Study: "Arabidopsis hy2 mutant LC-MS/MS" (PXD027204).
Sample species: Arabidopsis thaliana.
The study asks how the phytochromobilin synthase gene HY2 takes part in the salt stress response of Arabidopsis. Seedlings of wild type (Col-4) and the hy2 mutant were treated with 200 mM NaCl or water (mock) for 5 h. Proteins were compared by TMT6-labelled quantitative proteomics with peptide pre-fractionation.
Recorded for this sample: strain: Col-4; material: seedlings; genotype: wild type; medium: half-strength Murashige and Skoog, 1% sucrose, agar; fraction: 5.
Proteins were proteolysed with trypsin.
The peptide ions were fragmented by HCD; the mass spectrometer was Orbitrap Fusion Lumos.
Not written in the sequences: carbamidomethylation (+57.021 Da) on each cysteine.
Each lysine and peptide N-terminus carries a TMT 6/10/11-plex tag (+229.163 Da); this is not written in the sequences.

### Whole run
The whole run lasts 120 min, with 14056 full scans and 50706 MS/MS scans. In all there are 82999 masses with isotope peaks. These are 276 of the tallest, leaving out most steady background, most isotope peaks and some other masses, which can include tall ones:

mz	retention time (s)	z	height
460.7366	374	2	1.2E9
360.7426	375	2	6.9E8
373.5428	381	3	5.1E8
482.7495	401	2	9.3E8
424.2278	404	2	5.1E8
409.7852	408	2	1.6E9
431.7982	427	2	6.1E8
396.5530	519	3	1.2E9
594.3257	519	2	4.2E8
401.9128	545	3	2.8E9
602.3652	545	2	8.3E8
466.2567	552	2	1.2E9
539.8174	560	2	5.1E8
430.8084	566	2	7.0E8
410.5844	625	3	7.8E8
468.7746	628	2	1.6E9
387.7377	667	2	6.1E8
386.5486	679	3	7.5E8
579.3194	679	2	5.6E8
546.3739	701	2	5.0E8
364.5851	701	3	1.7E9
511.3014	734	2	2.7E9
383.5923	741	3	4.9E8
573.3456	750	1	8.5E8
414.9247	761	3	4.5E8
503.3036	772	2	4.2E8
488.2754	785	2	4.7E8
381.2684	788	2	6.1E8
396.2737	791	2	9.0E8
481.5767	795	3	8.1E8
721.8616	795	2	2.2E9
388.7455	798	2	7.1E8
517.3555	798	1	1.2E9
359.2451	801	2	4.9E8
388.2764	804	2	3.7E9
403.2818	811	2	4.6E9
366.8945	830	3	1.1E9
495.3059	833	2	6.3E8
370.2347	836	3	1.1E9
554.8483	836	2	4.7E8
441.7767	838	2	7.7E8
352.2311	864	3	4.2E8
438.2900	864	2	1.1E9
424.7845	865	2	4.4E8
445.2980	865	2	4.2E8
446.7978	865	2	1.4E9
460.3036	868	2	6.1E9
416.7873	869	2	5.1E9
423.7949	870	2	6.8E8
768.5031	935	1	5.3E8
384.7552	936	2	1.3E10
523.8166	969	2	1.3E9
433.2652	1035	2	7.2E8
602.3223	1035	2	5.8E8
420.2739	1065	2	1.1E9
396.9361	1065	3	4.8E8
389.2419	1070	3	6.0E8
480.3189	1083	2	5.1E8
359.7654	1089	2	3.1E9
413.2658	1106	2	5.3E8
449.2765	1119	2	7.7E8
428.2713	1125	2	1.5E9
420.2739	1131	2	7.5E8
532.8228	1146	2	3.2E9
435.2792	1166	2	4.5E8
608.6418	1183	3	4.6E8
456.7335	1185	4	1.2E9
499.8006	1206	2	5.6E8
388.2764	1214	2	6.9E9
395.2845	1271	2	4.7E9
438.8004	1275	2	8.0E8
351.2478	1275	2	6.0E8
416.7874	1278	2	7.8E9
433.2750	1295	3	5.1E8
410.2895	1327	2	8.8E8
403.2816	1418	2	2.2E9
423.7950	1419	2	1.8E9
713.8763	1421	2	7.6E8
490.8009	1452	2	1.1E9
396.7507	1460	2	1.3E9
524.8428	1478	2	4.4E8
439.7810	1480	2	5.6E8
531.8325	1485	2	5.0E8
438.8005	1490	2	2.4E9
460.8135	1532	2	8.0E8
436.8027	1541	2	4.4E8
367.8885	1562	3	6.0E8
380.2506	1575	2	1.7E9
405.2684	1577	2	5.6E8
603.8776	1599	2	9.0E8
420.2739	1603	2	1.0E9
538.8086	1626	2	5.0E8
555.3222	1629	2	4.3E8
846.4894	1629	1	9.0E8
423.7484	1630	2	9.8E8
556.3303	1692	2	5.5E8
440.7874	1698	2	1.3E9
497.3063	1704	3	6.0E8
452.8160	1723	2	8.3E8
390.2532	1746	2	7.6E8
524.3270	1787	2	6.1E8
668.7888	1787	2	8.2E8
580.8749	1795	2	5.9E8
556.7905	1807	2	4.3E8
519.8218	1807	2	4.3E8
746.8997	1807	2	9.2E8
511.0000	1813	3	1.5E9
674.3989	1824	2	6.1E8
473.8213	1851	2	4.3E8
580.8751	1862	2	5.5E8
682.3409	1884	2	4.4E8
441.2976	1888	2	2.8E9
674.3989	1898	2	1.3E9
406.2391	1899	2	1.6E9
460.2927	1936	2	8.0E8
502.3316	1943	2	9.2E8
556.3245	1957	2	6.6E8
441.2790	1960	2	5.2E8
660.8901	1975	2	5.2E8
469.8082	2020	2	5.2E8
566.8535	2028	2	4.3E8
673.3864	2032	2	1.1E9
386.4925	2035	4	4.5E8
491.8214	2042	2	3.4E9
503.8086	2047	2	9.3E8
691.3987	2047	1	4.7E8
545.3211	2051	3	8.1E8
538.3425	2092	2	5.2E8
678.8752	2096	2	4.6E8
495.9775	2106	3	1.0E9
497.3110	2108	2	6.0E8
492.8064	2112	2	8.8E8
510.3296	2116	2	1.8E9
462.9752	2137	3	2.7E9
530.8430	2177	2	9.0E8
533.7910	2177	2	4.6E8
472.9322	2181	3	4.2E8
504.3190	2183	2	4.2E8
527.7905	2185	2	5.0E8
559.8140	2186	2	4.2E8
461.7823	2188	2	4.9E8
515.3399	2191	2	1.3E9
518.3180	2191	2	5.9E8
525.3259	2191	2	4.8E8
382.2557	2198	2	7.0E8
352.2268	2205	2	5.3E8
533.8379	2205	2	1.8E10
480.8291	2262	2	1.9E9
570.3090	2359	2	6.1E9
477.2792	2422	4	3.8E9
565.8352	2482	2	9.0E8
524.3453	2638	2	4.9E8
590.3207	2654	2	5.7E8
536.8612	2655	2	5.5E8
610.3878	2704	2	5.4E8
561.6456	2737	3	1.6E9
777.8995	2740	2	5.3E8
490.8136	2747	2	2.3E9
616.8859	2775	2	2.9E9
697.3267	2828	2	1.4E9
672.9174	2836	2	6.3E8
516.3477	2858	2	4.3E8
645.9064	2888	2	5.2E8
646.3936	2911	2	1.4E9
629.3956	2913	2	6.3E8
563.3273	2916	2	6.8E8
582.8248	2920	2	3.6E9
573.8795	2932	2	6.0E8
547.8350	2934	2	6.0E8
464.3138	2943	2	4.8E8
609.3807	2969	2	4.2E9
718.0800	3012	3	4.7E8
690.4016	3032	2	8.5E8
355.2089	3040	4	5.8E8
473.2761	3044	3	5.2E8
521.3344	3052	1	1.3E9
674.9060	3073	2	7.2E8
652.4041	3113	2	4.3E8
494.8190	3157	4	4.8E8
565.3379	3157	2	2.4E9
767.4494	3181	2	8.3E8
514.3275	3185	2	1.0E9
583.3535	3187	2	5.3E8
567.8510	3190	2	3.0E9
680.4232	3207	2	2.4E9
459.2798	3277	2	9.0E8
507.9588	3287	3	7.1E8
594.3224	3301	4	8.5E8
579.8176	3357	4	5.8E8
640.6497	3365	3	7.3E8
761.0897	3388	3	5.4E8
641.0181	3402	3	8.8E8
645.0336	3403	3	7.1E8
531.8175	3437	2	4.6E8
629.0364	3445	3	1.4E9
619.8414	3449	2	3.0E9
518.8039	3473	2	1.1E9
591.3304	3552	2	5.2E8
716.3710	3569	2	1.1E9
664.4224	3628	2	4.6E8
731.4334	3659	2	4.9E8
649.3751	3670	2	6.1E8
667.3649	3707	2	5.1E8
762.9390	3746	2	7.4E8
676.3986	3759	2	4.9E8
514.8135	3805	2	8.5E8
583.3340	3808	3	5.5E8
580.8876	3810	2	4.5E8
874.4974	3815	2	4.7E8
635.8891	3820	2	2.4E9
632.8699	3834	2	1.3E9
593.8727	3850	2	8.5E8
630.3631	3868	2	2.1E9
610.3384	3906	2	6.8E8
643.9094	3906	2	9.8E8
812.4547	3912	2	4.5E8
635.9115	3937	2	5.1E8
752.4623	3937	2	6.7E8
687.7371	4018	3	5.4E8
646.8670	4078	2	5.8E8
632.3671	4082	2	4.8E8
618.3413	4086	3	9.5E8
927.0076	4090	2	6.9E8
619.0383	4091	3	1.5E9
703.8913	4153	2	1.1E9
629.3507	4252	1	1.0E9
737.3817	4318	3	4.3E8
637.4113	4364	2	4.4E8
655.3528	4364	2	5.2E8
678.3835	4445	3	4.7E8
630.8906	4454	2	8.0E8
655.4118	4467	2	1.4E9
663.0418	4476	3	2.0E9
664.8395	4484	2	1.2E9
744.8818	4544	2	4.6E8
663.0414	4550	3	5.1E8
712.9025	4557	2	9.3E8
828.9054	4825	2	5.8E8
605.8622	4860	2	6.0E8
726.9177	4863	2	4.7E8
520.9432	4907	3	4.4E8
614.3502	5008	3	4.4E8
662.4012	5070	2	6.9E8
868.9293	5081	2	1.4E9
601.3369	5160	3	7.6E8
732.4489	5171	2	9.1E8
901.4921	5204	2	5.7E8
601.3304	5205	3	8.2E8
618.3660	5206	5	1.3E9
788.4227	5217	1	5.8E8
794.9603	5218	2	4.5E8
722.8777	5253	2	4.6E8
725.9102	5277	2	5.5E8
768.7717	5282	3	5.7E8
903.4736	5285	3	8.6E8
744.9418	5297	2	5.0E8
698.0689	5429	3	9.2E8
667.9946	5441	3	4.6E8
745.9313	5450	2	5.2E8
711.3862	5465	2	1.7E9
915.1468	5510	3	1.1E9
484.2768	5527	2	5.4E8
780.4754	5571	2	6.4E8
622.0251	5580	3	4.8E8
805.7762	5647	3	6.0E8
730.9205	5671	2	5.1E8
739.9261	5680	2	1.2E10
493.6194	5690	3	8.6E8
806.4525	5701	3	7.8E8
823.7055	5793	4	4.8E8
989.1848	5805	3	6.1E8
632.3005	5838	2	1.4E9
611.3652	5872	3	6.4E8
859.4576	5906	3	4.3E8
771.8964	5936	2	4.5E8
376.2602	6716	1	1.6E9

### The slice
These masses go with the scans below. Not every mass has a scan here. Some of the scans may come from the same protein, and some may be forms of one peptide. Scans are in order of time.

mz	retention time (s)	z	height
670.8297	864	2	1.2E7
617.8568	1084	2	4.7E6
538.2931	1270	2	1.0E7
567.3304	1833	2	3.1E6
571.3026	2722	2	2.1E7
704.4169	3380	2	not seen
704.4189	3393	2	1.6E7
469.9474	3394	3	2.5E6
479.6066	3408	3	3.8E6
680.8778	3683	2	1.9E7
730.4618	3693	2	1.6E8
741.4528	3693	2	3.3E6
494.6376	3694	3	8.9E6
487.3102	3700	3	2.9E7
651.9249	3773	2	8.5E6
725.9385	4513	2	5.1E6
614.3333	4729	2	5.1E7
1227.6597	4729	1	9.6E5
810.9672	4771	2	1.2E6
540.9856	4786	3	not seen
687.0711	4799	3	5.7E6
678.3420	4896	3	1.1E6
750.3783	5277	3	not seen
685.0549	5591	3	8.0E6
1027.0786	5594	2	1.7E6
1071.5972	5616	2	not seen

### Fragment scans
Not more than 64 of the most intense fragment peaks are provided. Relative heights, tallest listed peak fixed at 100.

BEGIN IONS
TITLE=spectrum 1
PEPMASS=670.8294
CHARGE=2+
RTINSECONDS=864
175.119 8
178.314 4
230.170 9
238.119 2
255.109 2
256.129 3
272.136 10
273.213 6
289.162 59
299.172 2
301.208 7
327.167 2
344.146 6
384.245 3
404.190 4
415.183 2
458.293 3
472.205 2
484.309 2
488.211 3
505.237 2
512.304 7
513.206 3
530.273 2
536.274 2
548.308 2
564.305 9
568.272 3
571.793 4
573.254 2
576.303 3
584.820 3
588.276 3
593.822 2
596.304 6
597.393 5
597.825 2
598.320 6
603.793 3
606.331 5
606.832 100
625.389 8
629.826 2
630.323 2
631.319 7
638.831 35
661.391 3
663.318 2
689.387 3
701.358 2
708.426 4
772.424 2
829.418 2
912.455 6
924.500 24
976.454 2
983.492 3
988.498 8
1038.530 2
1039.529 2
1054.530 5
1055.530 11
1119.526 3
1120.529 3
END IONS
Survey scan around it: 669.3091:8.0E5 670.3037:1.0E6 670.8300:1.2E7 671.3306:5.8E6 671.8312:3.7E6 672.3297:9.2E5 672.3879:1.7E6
Rank 1: AM[Oxidation]QLM[Oxidation]TDNR (confident)
What each peak is:
y2: 289.162
p-CH4SO^2: 638.831
y2-NH3: 272.136
tag ion: 230.170
b4-CH4SO: 625.389
b7-CH4SO: 988.498
y1: 175.119
b3-CH4SO: 512.304
b1: 301.208
a1: 273.213
y3: 404.190
b2-CH4SO: 384.245
a4: 661.391
b3: 576.303
b4: 689.387
y4-NH3: 488.211
y5-CH4SO: 588.276
b5-CH4SO: 772.424
y7-CH4SO: 829.418
y6-CH4SO: 701.358
y8-CH4SO: 976.454
a3: 548.308
y4: 505.237

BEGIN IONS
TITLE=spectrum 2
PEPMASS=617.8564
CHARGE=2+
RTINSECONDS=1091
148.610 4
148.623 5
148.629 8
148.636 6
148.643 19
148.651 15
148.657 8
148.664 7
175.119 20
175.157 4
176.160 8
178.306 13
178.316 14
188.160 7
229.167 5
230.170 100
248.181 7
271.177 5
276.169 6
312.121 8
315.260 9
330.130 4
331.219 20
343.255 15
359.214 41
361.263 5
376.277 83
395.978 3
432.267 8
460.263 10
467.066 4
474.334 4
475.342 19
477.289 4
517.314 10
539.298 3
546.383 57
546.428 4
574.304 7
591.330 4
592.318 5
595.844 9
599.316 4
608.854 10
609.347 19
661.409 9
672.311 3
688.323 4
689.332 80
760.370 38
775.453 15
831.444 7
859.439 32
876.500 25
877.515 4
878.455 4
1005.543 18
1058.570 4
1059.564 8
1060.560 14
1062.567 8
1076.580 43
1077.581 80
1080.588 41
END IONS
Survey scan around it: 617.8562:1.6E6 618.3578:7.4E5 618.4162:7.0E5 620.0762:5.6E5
Rank 1: ETNDAVK (confident)
What each peak is:
tag ion: 230.170
y1: 376.277
b4: 689.332
y3: 546.383
b1: 359.214
b5: 760.370
b6: 859.439
y6: 876.500
a1: 331.219
y2: 475.342
p-NH3^2: 609.347
y5: 775.453
p-H2O^2: 608.854
b2: 460.263
y4: 661.409
a2: 432.267
b3: 574.304
a6: 831.444
b4-NH3: 672.311

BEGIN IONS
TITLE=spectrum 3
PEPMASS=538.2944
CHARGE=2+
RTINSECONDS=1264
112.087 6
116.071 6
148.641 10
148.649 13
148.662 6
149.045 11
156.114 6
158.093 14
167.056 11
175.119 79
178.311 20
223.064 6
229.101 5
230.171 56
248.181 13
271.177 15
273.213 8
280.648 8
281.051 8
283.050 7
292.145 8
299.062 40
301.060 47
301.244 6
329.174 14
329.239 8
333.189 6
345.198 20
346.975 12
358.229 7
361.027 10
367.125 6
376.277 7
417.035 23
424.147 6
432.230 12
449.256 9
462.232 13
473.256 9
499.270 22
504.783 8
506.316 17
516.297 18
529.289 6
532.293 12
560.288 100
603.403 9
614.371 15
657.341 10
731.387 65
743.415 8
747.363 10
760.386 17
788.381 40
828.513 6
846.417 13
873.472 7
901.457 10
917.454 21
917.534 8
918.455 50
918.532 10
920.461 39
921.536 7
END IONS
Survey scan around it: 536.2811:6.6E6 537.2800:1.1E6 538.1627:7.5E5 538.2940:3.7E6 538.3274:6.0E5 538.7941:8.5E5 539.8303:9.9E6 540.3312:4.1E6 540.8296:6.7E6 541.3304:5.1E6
Rank 1: DSQPMLR (confident)
What each peak is:
b3: 560.288
y1: 175.119
y6: 731.387
tag ion: 230.171
b5: 788.381
y4-NH3: 499.270
b1: 345.198
y4: 516.297
a5: 760.386
y2-NH3: 271.177
y1-NH3: 158.093
a3: 532.293
b2: 432.230
b4: 657.341
b6: 901.457
a6: 873.472
p-H2O^2: 529.289
Imm-R-NH3: 112.087

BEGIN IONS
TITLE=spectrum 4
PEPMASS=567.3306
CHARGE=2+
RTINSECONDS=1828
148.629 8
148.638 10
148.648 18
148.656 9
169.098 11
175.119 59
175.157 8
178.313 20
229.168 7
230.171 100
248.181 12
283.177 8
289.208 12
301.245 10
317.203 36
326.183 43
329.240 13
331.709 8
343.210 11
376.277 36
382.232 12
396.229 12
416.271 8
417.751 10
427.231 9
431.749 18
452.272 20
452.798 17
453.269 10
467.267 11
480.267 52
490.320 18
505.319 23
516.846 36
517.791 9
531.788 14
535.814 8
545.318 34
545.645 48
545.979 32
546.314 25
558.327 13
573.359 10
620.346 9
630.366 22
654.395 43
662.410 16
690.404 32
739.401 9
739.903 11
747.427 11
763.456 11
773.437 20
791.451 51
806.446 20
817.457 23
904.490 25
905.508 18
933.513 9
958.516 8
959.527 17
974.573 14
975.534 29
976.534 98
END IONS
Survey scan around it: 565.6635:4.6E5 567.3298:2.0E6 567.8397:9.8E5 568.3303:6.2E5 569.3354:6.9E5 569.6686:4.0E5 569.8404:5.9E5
Rank 1: SYPITPAR (confident)
What each peak is:
tag ion: 230.171
y1: 175.119
b2: 480.267
b5: 791.451
y6: 654.395
y3-NH3: 326.183
b1: 317.203
b4: 690.404
y7: 817.457
a2: 452.272
b5-H2O: 773.437
a4: 662.410
p-H2O^2: 558.327
a1: 289.208
y3: 343.210
a5: 763.456
y4-NH3: 427.231

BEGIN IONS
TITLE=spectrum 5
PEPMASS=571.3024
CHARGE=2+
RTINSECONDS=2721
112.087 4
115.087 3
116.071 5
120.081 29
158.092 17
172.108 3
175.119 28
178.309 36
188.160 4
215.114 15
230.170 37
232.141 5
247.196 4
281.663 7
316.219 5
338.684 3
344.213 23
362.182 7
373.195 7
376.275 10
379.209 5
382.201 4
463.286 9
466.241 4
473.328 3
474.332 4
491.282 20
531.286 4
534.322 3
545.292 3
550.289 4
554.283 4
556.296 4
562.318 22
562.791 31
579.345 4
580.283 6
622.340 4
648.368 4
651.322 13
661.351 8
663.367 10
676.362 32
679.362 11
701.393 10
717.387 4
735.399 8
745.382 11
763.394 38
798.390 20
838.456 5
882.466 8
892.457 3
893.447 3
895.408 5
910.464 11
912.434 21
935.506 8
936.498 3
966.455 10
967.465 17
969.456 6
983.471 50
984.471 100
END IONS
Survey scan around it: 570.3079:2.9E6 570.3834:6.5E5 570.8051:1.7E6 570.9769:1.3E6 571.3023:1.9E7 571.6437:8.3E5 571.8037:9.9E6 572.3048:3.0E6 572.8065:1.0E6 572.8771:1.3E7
Rank 1: NFANSFGR (confident)
What each peak is:
b5: 763.394
tag ion: 230.170
b4: 676.362
p-NH3^2: 562.791
Imm-F: 120.081
y1: 175.119
b1: 344.213
b3: 562.318
y7: 798.390
b2: 491.282
y1-NH3: 158.092
y2-NH3: 215.114
y6: 651.322
b6: 910.464
b5-H2O: 745.382
a2: 463.286
a6: 882.466
a5: 735.399
y3-NH3: 362.182
y5: 580.283
y2: 232.141
y3: 379.209
a1: 316.219
y4: 466.241
a4: 648.368
Imm-R-NH3: 112.087
a3: 534.322
b6-H2O: 892.457
b3-NH3: 545.292

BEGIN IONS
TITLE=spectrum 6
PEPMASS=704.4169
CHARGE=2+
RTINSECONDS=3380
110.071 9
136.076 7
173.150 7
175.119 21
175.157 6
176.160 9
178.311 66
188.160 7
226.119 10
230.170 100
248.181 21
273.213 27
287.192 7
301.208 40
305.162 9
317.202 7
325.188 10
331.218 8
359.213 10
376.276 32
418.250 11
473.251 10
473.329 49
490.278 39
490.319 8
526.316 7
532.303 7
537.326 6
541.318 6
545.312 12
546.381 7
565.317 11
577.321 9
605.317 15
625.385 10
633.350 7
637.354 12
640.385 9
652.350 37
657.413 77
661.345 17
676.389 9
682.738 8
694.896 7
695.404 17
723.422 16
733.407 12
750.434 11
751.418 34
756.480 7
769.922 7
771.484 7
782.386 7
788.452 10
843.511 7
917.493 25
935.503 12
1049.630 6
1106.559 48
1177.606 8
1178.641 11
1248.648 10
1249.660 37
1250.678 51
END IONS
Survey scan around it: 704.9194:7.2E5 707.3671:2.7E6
Rank 1: TSFSVPSPK (confident)
What each peak is:
tag ion: 230.170
y4: 657.413
y2: 473.329
b4: 652.350
b5: 751.418
y1: 376.276
b7-H2O: 917.493
p-H2O^2: 695.404
a5: 723.422
b5-H2O: 733.407
b7: 935.503
b3: 565.317
b2: 418.250
y4-NH3: 640.385
b1: 331.218
y5: 756.480
y6: 843.511
a3: 537.326

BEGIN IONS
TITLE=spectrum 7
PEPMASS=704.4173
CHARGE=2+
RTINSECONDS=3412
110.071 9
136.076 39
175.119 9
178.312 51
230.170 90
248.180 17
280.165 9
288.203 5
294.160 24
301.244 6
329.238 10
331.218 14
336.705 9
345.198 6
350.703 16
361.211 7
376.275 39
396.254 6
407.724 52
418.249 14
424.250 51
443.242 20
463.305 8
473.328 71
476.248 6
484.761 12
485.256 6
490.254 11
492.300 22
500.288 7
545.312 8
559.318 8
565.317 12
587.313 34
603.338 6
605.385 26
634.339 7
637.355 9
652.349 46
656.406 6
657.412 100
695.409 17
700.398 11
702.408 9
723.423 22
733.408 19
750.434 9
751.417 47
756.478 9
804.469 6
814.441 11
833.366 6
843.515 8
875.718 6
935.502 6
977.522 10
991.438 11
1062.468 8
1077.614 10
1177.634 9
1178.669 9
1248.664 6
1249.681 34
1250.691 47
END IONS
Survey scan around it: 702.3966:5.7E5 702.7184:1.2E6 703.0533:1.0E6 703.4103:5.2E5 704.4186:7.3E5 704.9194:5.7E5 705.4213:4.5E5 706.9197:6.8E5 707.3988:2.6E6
Same precursor as scan 6. The peaks in common include scan 6's b4, b5, b7, y1, y2, y4, y5 and y6.
Rank 1: TSFSVPSPK (confident)
What each peak is:
y4: 657.412
tag ion: 230.170
y2: 473.328
b5: 751.417
b4: 652.349
y1: 376.275
a5: 723.423
b5-H2O: 733.408
p-H2O^2: 695.409
b1: 331.218
b2: 418.249
b3: 565.317
y8: 1077.614
y5: 756.478
y6: 843.515
b4-H2O: 634.339
b7: 935.502

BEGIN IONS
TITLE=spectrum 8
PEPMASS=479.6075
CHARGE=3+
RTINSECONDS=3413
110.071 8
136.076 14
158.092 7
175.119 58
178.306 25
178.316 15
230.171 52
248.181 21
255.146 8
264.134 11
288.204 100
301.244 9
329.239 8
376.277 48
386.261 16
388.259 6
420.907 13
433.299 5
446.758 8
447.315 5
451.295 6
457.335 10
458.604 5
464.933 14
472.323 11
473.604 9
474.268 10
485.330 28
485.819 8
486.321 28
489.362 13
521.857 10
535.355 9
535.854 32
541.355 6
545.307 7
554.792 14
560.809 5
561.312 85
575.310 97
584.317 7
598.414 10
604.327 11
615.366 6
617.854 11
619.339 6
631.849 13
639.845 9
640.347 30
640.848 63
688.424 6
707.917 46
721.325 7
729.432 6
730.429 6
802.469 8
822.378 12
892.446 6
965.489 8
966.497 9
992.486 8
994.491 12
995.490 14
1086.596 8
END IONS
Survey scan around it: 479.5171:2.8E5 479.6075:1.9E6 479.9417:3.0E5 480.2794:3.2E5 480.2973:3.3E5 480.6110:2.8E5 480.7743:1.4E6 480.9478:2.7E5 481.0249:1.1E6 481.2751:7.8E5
Rank 1: unassigned

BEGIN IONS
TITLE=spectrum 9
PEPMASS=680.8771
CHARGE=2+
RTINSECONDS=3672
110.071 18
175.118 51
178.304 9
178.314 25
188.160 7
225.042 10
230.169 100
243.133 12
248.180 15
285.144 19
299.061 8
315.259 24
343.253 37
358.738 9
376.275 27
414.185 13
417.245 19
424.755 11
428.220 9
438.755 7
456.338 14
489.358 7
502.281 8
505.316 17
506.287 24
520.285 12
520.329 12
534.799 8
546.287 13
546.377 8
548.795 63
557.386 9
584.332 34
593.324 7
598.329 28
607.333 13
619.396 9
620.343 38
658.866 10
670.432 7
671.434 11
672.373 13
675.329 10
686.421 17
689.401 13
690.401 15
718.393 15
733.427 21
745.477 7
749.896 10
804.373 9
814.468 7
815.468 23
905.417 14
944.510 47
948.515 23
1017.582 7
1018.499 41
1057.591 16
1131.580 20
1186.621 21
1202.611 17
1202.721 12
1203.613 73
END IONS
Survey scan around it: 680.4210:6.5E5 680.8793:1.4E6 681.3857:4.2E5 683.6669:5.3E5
Rank 1: ILTEEELER (probable)
What each peak is:
tag ion: 230.169
y1: 175.118
b6: 944.510
y8: 1018.499
b1: 343.253
a1: 315.259
b5: 815.468
y3: 417.245
b4: 686.421
b7: 1057.591
b2: 456.338
y7: 905.417
y4: 546.287
p-NH3^2: 672.373
y5: 675.329
b3: 557.386
y6: 804.373

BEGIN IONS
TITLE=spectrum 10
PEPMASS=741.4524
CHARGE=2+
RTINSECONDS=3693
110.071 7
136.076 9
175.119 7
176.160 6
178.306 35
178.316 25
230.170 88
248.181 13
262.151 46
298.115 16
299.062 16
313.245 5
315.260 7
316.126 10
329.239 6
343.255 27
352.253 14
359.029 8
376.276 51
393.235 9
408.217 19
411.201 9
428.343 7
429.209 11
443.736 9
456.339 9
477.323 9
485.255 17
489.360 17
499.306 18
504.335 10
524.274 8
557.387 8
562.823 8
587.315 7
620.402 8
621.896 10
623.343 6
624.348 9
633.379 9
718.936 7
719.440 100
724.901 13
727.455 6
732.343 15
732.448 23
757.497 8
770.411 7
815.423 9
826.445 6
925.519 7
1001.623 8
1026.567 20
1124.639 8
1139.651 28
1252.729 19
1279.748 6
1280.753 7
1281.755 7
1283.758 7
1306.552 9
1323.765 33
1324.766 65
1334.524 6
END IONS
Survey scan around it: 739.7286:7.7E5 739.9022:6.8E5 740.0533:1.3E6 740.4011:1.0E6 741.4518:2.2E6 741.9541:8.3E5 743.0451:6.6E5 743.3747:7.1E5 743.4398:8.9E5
Rank 1: LITVTPETK, carrying a sodium ion in place of a proton (+21.982 Da) at an undetermined site (probable)
What each peak is:
tag ion: 230.170
y1: 376.276
y8: 1139.651
b1: 343.255
p-H2O^2: 732.448
y7: 1026.567
b2: 456.339
y2: 477.323
b5: 757.497
b3: 557.387
a1: 315.260
a2: 428.343
y6: 925.519
y5: 826.445

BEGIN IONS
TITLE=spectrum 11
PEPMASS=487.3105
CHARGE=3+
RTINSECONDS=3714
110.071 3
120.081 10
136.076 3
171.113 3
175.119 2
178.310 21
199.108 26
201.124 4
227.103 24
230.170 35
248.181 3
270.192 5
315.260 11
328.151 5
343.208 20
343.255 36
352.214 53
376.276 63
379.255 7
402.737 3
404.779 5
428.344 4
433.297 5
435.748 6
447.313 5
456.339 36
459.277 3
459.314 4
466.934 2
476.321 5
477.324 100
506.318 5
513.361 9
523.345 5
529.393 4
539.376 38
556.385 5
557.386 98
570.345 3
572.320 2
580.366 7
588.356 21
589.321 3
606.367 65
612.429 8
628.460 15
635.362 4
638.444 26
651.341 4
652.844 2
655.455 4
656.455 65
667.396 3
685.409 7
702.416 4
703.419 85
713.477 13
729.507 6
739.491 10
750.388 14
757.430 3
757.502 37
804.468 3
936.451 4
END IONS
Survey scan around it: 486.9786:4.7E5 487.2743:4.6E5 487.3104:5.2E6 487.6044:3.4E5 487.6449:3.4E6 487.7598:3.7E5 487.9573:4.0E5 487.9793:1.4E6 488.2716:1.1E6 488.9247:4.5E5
Relative to scan 10, this peptide measures about 21.98 Da lighter. Recurring here: scan 10's b1, b2, b3, b5, y1 and y2. Moved by the same mass: that scan's y5 to 804.468.
Rank 1: LITVTPETK (confident)
What each peak is:
y2: 477.324
b3: 557.386
y4: 703.419
y3: 606.367
b4: 656.455
y1: 376.276
y4^2: 352.214
b3-H2O: 539.376
b5: 757.502
b1: 343.255
b2: 456.339
tag ion: 230.170
b4-H2O: 638.444
int(TP): 199.108
int(PE): 227.103
y3-H2O: 588.356
y4-H2O^2: 343.208
a4: 628.460
a1: 315.260
b5-H2O: 739.491
y4-H2O: 685.409
a5: 729.507
int(TPE): 328.151
a2: 428.344
int(TV): 201.124
y2-H2O: 459.314
a3: 529.393
y5^2: 402.737
y5: 804.468
int(TP-CO): 171.113

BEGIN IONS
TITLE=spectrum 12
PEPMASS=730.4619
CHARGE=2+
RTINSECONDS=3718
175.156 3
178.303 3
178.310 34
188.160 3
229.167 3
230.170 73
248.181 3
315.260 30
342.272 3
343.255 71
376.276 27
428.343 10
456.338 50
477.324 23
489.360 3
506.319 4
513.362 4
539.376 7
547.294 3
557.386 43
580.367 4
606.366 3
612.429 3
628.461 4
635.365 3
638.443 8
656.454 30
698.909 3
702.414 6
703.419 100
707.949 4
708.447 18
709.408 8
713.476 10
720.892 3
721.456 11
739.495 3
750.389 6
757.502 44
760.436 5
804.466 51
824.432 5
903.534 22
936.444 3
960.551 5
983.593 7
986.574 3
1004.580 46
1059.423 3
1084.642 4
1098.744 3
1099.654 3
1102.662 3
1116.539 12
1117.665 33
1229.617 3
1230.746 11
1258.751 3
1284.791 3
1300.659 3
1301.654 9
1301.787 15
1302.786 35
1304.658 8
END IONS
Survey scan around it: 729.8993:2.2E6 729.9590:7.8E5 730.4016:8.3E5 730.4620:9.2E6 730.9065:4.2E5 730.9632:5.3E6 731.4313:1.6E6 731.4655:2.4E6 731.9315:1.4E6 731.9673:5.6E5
Same neutral mass as scan 11, in a different charge state and at about the same time. Shared peaks include scan 11's b3, b4, b5, y1, y2, y3, y4 and y5.
Rank 1: LITVTPETK (confident)
What each peak is:
y4: 703.419
tag ion: 230.170
b1: 343.255
y5: 804.466
b2: 456.338
y7: 1004.580
b5: 757.502
b3: 557.386
y8: 1117.665
b4: 656.454
a1: 315.260
y1: 376.276
y2: 477.324
y6: 903.534
p-H2O^2: 721.456
a2: 428.343
b4-H2O: 638.443
b7: 983.593
b3-H2O: 539.376
b8: 1084.642
a4: 628.461
y7-H2O: 986.574
y8-H2O: 1099.654
b5-H2O: 739.495
y3: 606.366

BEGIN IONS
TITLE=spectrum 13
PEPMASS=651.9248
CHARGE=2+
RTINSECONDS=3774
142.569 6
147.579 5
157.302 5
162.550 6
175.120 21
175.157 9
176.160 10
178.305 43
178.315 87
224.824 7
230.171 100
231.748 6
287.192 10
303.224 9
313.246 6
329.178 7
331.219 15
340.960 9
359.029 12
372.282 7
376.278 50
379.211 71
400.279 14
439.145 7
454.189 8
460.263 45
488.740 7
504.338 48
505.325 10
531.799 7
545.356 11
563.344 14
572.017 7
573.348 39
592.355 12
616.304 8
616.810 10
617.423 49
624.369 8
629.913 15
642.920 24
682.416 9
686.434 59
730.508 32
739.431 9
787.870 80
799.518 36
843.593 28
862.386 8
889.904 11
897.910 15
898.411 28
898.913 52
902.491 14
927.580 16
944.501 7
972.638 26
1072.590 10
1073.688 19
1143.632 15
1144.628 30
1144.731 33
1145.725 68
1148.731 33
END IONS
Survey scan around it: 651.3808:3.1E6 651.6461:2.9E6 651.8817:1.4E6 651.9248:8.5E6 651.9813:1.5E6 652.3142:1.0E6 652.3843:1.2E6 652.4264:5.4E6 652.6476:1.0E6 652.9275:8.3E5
Rank 1: TELLIQK (probable); alternatively TELILQK (unlikely)
What each peak is under the best match:
tag ion: 230.171
b4: 686.434
y1: 376.278
y3: 617.423
y2: 504.338
b2: 460.263
b3: 573.348
b5: 799.518
y4: 730.508
y5: 843.593
y6: 972.638
p-H2O^2: 642.920
b6: 927.580
b1: 331.219
a3: 545.356
a1: 303.224

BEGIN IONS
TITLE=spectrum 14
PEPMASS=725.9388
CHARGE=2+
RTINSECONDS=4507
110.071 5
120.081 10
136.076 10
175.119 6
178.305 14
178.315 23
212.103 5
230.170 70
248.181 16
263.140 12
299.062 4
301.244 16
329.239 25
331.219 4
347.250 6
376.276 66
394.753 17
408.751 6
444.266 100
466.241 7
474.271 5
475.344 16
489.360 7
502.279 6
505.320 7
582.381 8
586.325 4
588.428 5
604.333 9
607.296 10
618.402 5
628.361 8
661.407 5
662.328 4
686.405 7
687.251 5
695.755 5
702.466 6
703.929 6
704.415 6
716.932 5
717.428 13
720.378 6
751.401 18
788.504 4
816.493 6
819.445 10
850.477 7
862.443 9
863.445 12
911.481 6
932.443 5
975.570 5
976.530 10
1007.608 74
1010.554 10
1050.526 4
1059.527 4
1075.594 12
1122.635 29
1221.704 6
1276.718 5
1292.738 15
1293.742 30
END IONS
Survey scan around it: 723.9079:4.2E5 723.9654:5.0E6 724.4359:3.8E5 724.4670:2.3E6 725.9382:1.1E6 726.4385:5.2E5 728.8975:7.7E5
Rank 1: TNLQFLEK (likely)
What each peak is:
tag ion: 230.170
y1: 376.276
p-NH3^2: 717.428
b7: 1075.594
Imm-F: 120.081
b4: 686.405
y2: 505.320
p-H2O^2: 716.932
y3: 618.402
b1: 331.219

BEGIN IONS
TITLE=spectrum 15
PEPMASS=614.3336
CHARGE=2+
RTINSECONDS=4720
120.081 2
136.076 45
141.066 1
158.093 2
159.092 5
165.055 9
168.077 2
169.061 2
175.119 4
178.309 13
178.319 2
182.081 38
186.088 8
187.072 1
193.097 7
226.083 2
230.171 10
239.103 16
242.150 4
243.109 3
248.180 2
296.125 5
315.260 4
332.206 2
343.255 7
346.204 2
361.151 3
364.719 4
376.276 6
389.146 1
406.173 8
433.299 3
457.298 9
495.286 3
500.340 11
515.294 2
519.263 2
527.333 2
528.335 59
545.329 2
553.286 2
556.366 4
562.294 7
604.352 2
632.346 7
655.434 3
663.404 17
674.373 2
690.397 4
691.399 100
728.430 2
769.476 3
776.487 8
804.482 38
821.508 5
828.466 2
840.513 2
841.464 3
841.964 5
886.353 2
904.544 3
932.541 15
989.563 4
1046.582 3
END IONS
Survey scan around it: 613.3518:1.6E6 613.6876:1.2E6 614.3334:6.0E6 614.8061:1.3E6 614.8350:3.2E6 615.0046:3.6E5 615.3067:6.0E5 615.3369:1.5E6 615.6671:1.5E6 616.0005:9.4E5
Rank 1: LNAYIQGGY (confident)
What each peak is:
b4: 691.399
b3: 528.335
Imm-Y: 136.076
y1: 182.081
b5: 804.482
a4: 663.404
y2: 239.103
b6: 932.541
a3: 500.340
tag ion: 230.171
b2: 457.298
a5: 776.487
int(NA): 186.088
y4-H2O: 406.173
b1: 343.255
y3: 296.125
int(IQ): 242.150
a1: 315.260
b7: 989.563
a6: 904.544
int(QGG): 243.109
b8: 1046.582
b4-NH3: 674.373
int(NA-CO): 158.093

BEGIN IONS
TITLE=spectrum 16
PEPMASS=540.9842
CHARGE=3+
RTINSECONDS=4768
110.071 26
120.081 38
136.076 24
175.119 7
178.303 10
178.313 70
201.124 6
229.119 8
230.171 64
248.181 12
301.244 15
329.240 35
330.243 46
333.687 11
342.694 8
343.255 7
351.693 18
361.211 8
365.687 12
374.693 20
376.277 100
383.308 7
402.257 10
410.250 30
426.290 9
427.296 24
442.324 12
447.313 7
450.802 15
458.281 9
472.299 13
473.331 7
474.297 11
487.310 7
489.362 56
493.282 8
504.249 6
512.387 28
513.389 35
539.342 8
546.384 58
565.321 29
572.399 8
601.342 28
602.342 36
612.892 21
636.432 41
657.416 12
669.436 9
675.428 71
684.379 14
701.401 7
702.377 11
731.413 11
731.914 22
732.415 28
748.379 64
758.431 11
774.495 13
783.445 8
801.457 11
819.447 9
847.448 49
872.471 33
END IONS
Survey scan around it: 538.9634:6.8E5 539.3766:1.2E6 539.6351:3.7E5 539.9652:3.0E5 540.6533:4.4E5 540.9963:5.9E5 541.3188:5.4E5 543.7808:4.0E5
Rank 1: LEEM[Oxidation]VVEGLK (confident)
What each peak is:
y1: 376.277
y4: 675.428
b4: 748.379
tag ion: 230.171
y3: 546.384
y2: 489.362
b5: 847.448
b3: 601.342
b4-CH4SO: 684.379
y5: 774.495
b2: 472.299
y4-H2O: 657.416
a5: 819.447
b5-CH4SO: 783.445
b1: 343.255

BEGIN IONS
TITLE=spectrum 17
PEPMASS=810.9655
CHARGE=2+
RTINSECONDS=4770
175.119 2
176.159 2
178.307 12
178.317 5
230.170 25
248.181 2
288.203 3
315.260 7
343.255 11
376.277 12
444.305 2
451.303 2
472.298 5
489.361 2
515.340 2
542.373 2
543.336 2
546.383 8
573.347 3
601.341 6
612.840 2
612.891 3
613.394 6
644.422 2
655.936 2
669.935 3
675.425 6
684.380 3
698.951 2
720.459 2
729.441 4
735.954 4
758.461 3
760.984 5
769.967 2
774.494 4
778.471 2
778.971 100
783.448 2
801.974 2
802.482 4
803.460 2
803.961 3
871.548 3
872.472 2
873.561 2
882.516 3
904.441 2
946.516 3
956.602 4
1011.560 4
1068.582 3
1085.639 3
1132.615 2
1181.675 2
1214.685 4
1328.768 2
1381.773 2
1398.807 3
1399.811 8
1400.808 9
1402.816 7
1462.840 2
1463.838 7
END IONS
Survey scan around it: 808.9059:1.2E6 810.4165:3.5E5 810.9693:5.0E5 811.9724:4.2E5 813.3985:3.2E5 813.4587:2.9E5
Same neutral mass as scan 16, in a different charge state and at about the same time. The peaks in common include that scan's b1, b2, b3, y1, y2, y3, y4 and y5.
Rank 1: LEEM[Oxidation]VVEGLK (confident)
What each peak is:
p-CH4SO^2: 778.971
tag ion: 230.170
y1: 376.277
b1: 343.255
y3: 546.383
a1: 315.260
b3: 601.341
y4: 675.425
b2: 472.298
y5: 774.494
b7-CH4SO: 1011.560
y9-CH4SO: 1214.685
y7-CH4SO: 956.602
b4-CH4SO: 684.380
a3: 573.347
b8-CH4SO: 1068.582
b6-CH4SO: 882.516
y8-CH4SO: 1085.639
b6: 946.516
b5-CH4SO: 783.448
y2: 489.361
y8-NH3: 1132.615
a2: 444.305
y6: 873.561

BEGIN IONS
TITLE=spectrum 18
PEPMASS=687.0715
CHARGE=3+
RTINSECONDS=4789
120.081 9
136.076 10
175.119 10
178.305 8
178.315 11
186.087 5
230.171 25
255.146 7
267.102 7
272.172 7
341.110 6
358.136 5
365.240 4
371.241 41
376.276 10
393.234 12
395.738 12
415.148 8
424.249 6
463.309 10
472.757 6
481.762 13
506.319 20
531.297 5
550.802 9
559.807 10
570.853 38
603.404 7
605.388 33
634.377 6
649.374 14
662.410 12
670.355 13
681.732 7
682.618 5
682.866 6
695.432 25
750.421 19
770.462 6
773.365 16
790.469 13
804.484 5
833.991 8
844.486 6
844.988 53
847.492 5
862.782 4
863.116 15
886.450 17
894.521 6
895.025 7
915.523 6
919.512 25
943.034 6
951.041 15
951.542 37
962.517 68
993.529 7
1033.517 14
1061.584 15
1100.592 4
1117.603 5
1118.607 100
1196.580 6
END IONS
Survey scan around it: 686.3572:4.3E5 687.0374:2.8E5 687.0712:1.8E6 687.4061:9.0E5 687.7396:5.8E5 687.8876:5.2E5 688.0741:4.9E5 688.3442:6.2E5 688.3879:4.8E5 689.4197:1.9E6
Rank 1: YLQGLDIKPSDVPR (confident)
What each peak is:
b11^2: 844.988
y3: 371.241
y8^2: 570.853
b8^2: 695.432
tag ion: 230.171
b6: 919.512
b2: 506.319
y6: 670.355
b1: 393.234
Imm-Y: 136.076
y1: 175.119
y13^2: 833.991
y2: 272.172
b12^2 isotope: 895.025
y2-NH3: 255.146
b3: 634.377
b12^2: 894.521
b5: 804.484
a1: 365.240
Probably co-isolated: EGQNDIFYITGESK [z=3] - y1 376.276, y2 463.309, y4 649.374, y5 750.421, b5 773.365, b6 886.450, b7 1033.517, b8 1196.580

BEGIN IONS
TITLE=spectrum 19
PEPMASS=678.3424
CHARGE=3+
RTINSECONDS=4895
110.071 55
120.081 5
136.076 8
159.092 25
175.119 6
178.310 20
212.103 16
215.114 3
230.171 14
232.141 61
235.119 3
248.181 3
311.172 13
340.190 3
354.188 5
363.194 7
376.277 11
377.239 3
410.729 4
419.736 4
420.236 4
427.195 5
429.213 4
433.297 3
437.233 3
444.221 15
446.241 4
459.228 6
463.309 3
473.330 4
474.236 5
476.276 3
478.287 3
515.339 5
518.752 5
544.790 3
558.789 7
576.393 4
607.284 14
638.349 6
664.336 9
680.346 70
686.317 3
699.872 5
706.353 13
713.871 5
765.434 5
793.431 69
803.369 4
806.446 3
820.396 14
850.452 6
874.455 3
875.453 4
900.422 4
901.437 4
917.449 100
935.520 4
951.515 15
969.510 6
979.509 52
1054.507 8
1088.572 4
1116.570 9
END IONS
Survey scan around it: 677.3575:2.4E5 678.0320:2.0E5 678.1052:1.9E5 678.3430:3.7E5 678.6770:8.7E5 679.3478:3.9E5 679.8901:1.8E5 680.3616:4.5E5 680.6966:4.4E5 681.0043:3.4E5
Rank 1: FTSDIWHPNVYPDGR (confident)
What each peak is:
y8: 917.449
b4: 680.346
b5: 793.431
y2: 232.141
Imm-H: 110.071
b6: 979.509
Imm-W: 159.092
int(PN): 212.103
a6: 951.515
y4: 444.221
y7: 820.396
y5: 607.284
tag ion: 230.171
y6: 706.353
int(PNV): 311.172
b9^2: 664.336
b7: 1116.570
y9: 1054.507
Imm-Y: 136.076
b7^2: 558.789
y8^2: 459.228
y1: 175.119
y4-NH3: 427.195
a5: 765.434
b10^2: 713.871
Imm-F: 120.081
y9-H2O^2: 518.752
int(PNVY): 474.236
b13^2: 901.437
a7: 1088.572
y8-NH3: 900.422
y7-NH3: 803.369
b1: 377.239
b2: 478.287
int(HP): 235.119
int(PNVYPD): 686.317
int(IWH): 437.233
y2-NH3: 215.114

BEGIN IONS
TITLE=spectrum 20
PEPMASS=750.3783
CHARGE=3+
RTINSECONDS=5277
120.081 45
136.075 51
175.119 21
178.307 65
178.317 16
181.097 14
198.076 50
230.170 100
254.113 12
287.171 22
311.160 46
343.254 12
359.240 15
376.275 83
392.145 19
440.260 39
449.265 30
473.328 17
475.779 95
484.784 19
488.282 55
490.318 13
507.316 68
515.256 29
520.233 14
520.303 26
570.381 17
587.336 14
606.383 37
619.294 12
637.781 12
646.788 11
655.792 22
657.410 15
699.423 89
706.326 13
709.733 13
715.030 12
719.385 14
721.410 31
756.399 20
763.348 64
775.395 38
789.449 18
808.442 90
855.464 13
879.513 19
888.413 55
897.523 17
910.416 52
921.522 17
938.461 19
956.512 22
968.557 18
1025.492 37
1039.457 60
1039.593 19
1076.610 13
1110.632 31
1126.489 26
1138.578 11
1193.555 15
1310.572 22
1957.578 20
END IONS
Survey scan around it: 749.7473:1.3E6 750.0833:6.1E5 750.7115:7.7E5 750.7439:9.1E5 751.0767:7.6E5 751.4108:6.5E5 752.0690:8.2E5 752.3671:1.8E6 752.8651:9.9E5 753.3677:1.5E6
Rank 1: MEESGFESTTISDVMK (confident)
What each peak is:
tag ion: 230.170
y5: 808.442
y1: 376.275
y2: 507.316
b5: 763.348
b7: 1039.457
b6: 910.416
Imm-F: 120.081
y3: 606.383
y4: 721.410
b8: 1126.489
b10-H2O: 1310.572
y6: 921.522
b4: 706.326
b3: 619.294

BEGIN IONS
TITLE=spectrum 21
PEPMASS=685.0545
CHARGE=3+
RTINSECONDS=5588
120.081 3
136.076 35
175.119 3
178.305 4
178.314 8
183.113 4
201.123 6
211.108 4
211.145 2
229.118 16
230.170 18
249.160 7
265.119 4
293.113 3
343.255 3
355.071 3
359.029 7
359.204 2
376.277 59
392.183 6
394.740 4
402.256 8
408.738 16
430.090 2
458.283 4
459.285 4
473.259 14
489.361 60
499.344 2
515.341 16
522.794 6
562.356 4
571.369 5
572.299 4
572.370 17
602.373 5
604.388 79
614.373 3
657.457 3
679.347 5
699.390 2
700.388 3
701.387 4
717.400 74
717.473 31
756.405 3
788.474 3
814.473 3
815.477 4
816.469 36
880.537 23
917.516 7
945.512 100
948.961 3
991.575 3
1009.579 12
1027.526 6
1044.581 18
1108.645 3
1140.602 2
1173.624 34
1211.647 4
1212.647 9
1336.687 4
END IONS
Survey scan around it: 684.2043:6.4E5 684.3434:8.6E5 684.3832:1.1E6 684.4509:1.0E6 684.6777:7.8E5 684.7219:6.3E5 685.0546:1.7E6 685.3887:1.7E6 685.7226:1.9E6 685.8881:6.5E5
Rank 1: TAISDVEVEYIDIK (confident)
What each peak is:
b7: 945.512
y3: 604.388
b5: 717.400
y2: 489.361
y1: 376.277
b6: 816.469
Imm-Y: 136.076
b9: 1173.624
y4: 717.473
y5: 880.537
tag ion: 230.170
b8: 1044.581
int(VE): 229.118
b3: 515.341
y6: 1009.579
b2: 402.256
a7: 917.516
int(VEY): 392.183
int(IS): 201.123
b4: 602.373
int(IS-H2O): 183.113
b10: 1336.687
int(VE-H2O): 211.108
int(EY-CO): 265.119
int(EY): 293.113
a6: 788.474
y6-H2O: 991.575
y7: 1108.645
b5-H2O: 699.390

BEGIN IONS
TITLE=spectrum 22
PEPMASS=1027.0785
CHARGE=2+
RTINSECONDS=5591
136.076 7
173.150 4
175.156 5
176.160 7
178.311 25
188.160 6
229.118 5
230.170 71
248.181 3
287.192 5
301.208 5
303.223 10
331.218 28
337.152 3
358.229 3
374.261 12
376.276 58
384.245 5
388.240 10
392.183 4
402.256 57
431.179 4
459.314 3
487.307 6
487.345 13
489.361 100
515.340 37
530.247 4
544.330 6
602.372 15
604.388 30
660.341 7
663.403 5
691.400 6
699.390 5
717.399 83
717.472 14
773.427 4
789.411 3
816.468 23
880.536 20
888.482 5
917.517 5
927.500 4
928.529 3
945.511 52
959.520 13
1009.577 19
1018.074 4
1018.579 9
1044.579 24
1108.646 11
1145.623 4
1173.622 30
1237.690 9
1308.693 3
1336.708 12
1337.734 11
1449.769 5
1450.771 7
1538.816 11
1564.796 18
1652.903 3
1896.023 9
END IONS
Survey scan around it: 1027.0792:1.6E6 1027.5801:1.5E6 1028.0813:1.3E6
Same neutral mass as scan 21, in a different charge state and at about the same time. Recurring here: scan 21's b9, y1, y2, y3, y4, y5, y6 and y7.
Rank 1: TAISDVEVEYIDIK (confident)
What each peak is:
y2: 489.361
b5: 717.399
tag ion: 230.170
y1: 376.276
b2: 402.256
b7: 945.511
b3: 515.340
y3: 604.388
b9: 1173.622
b1: 331.218
b8: 1044.579
b6: 816.468
y5: 880.536
y6: 1009.577
b12: 1564.796
b4: 602.372
y4: 717.472
a3: 487.345
a2: 374.261
y11: 1538.816
y7: 1108.646
a1: 303.223
y8: 1237.690
p-H2O^2 isotope: 1018.579
Imm-Y: 136.076
b11 isotope: 1450.771
a7: 917.517
b2-H2O: 384.245
b11: 1449.769
int(VE): 229.118
b5-H2O: 699.390
int(VEY): 392.183
a9: 1145.623
b7-H2O: 927.500
int(SDVE): 431.179
p-H2O^2: 1018.074

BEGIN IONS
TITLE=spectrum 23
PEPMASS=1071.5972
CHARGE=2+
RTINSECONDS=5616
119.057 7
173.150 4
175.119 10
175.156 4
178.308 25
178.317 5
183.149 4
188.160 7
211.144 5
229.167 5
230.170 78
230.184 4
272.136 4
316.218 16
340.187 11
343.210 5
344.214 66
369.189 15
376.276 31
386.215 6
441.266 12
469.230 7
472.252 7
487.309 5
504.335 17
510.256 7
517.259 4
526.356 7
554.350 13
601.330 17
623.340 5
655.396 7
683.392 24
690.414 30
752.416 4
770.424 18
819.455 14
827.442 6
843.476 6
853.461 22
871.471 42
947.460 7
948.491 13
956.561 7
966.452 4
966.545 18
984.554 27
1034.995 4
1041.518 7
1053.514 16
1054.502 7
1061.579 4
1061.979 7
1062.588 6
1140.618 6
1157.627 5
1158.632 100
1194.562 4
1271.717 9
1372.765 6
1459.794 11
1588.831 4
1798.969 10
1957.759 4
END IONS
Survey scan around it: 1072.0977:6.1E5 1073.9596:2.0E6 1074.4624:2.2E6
Rank 1: NPLESTIPLEEWQK (confident)
What each peak is:
y7: 1158.632
tag ion: 230.170
b1: 344.214
b6: 871.471
y1: 376.276
y3: 690.414
b7: 984.554
b4: 683.392
b6-H2O: 853.461
b5: 770.424
b7-H2O: 966.545
y2: 504.335
a1: 316.218
y4: 819.455
b3: 554.350
y5: 948.491
b2: 441.266
int(PLE): 340.187
y10: 1459.794
y13: 1798.969
y8: 1271.717
a3: 526.356
a7: 956.561
int(PLEE): 469.230
a4: 655.396
a6: 843.476
y7-H2O: 1140.618
y9: 1372.765
p-H2O^2: 1062.588
int(PL): 211.144
y2-NH3: 487.309
y11: 1588.831
y6: 1061.579
int(PL-CO): 183.149
b5-H2O: 752.416

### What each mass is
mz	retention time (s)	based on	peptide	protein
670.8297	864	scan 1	AM[Oxidation]QLM[Oxidation]TDNR	CBSX3
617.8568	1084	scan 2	ETNDAVK	ERDJ2B
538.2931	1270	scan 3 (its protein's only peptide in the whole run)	DSQPMLR	Serine-threonine kinase receptor-associated protein (A0A384KUR2) (rests on one peptide)
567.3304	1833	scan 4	SYPITPAR	WAV2
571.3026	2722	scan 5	NFANSFGR	PMI1
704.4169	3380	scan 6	TSFSVPSPK	PMI1
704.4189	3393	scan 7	TSFSVPSPK	PMI1
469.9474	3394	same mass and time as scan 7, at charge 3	TSFSVPSPK	PMI1
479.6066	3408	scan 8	unassigned	-
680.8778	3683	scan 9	ILTEEELER	TWN2
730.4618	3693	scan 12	LITVTPETK	CBSX3
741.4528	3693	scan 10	LITVTPETK with a sodium ion in place of a proton (+21.982 Da); the site is not settled	CBSX3
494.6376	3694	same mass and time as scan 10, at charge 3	LITVTPETK and a sodium ion in place of a proton (+21.982 Da), position not fixed by the fragments	CBSX3
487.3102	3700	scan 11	LITVTPETK	CBSX3
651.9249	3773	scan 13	TELLIQK	ERDJ2B (or a close relative)
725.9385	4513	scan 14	TNLQFLEK (uncertain)	WAV2, if the peptide is right
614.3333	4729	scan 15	LNAYIQGGY	CBSX3
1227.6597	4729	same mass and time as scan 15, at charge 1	LNAYIQGGY	CBSX3
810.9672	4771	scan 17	LEEM[Oxidation]VVEGLK	PMI1
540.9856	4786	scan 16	LEEM[Oxidation]VVEGLK	PMI1
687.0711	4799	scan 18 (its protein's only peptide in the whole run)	YLQGLDIKPSDVPR	MTERF4 (rests on one peptide)
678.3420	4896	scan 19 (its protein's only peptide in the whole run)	FTSDIWHPNVYPDGR	UBC13 (rests on one peptide)
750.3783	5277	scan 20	MEESGFESTTISDVMK	CBSX3
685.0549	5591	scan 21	TAISDVEVEYIDIK	TWN2
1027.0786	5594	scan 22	TAISDVEVEYIDIK	TWN2
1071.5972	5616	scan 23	NPLESTIPLEEWQK	PMI1

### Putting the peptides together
- Scans 1, 10, 11, 12, 15 and 20: 4 peptides of CBS domain-containing protein CBSX3, mitochondrial (CBSX3, Q9LEV3). These scans cover residues 47-62, 142-150, 154-162 and 198-206 of its 206 residues.
- Scans 2 and 13: 2 peptides of DnaJ protein ERDJ2B (ERDJ2B, F4JIN3). These scans cover residues 303-309 and 545-551 of its 661 residues. 1 of the peptides could also come from a close relative.
- Scans 5, 6, 7, 16, 17 and 23: 4 peptides of Protein PLASTID MOVEMENT IMPAIRED 1 (PMI1, Q9C8E6). These scans cover residues 310-317, 322-330, 677-686 and 708-721 of its 843 residues.
- Scans 9, 21 and 22: 2 peptides of Valine--tRNA ligase, mitochondrial 1 (TWN2, P93736). These scans cover residues 52-60 and 316-329 of its 1108 residues.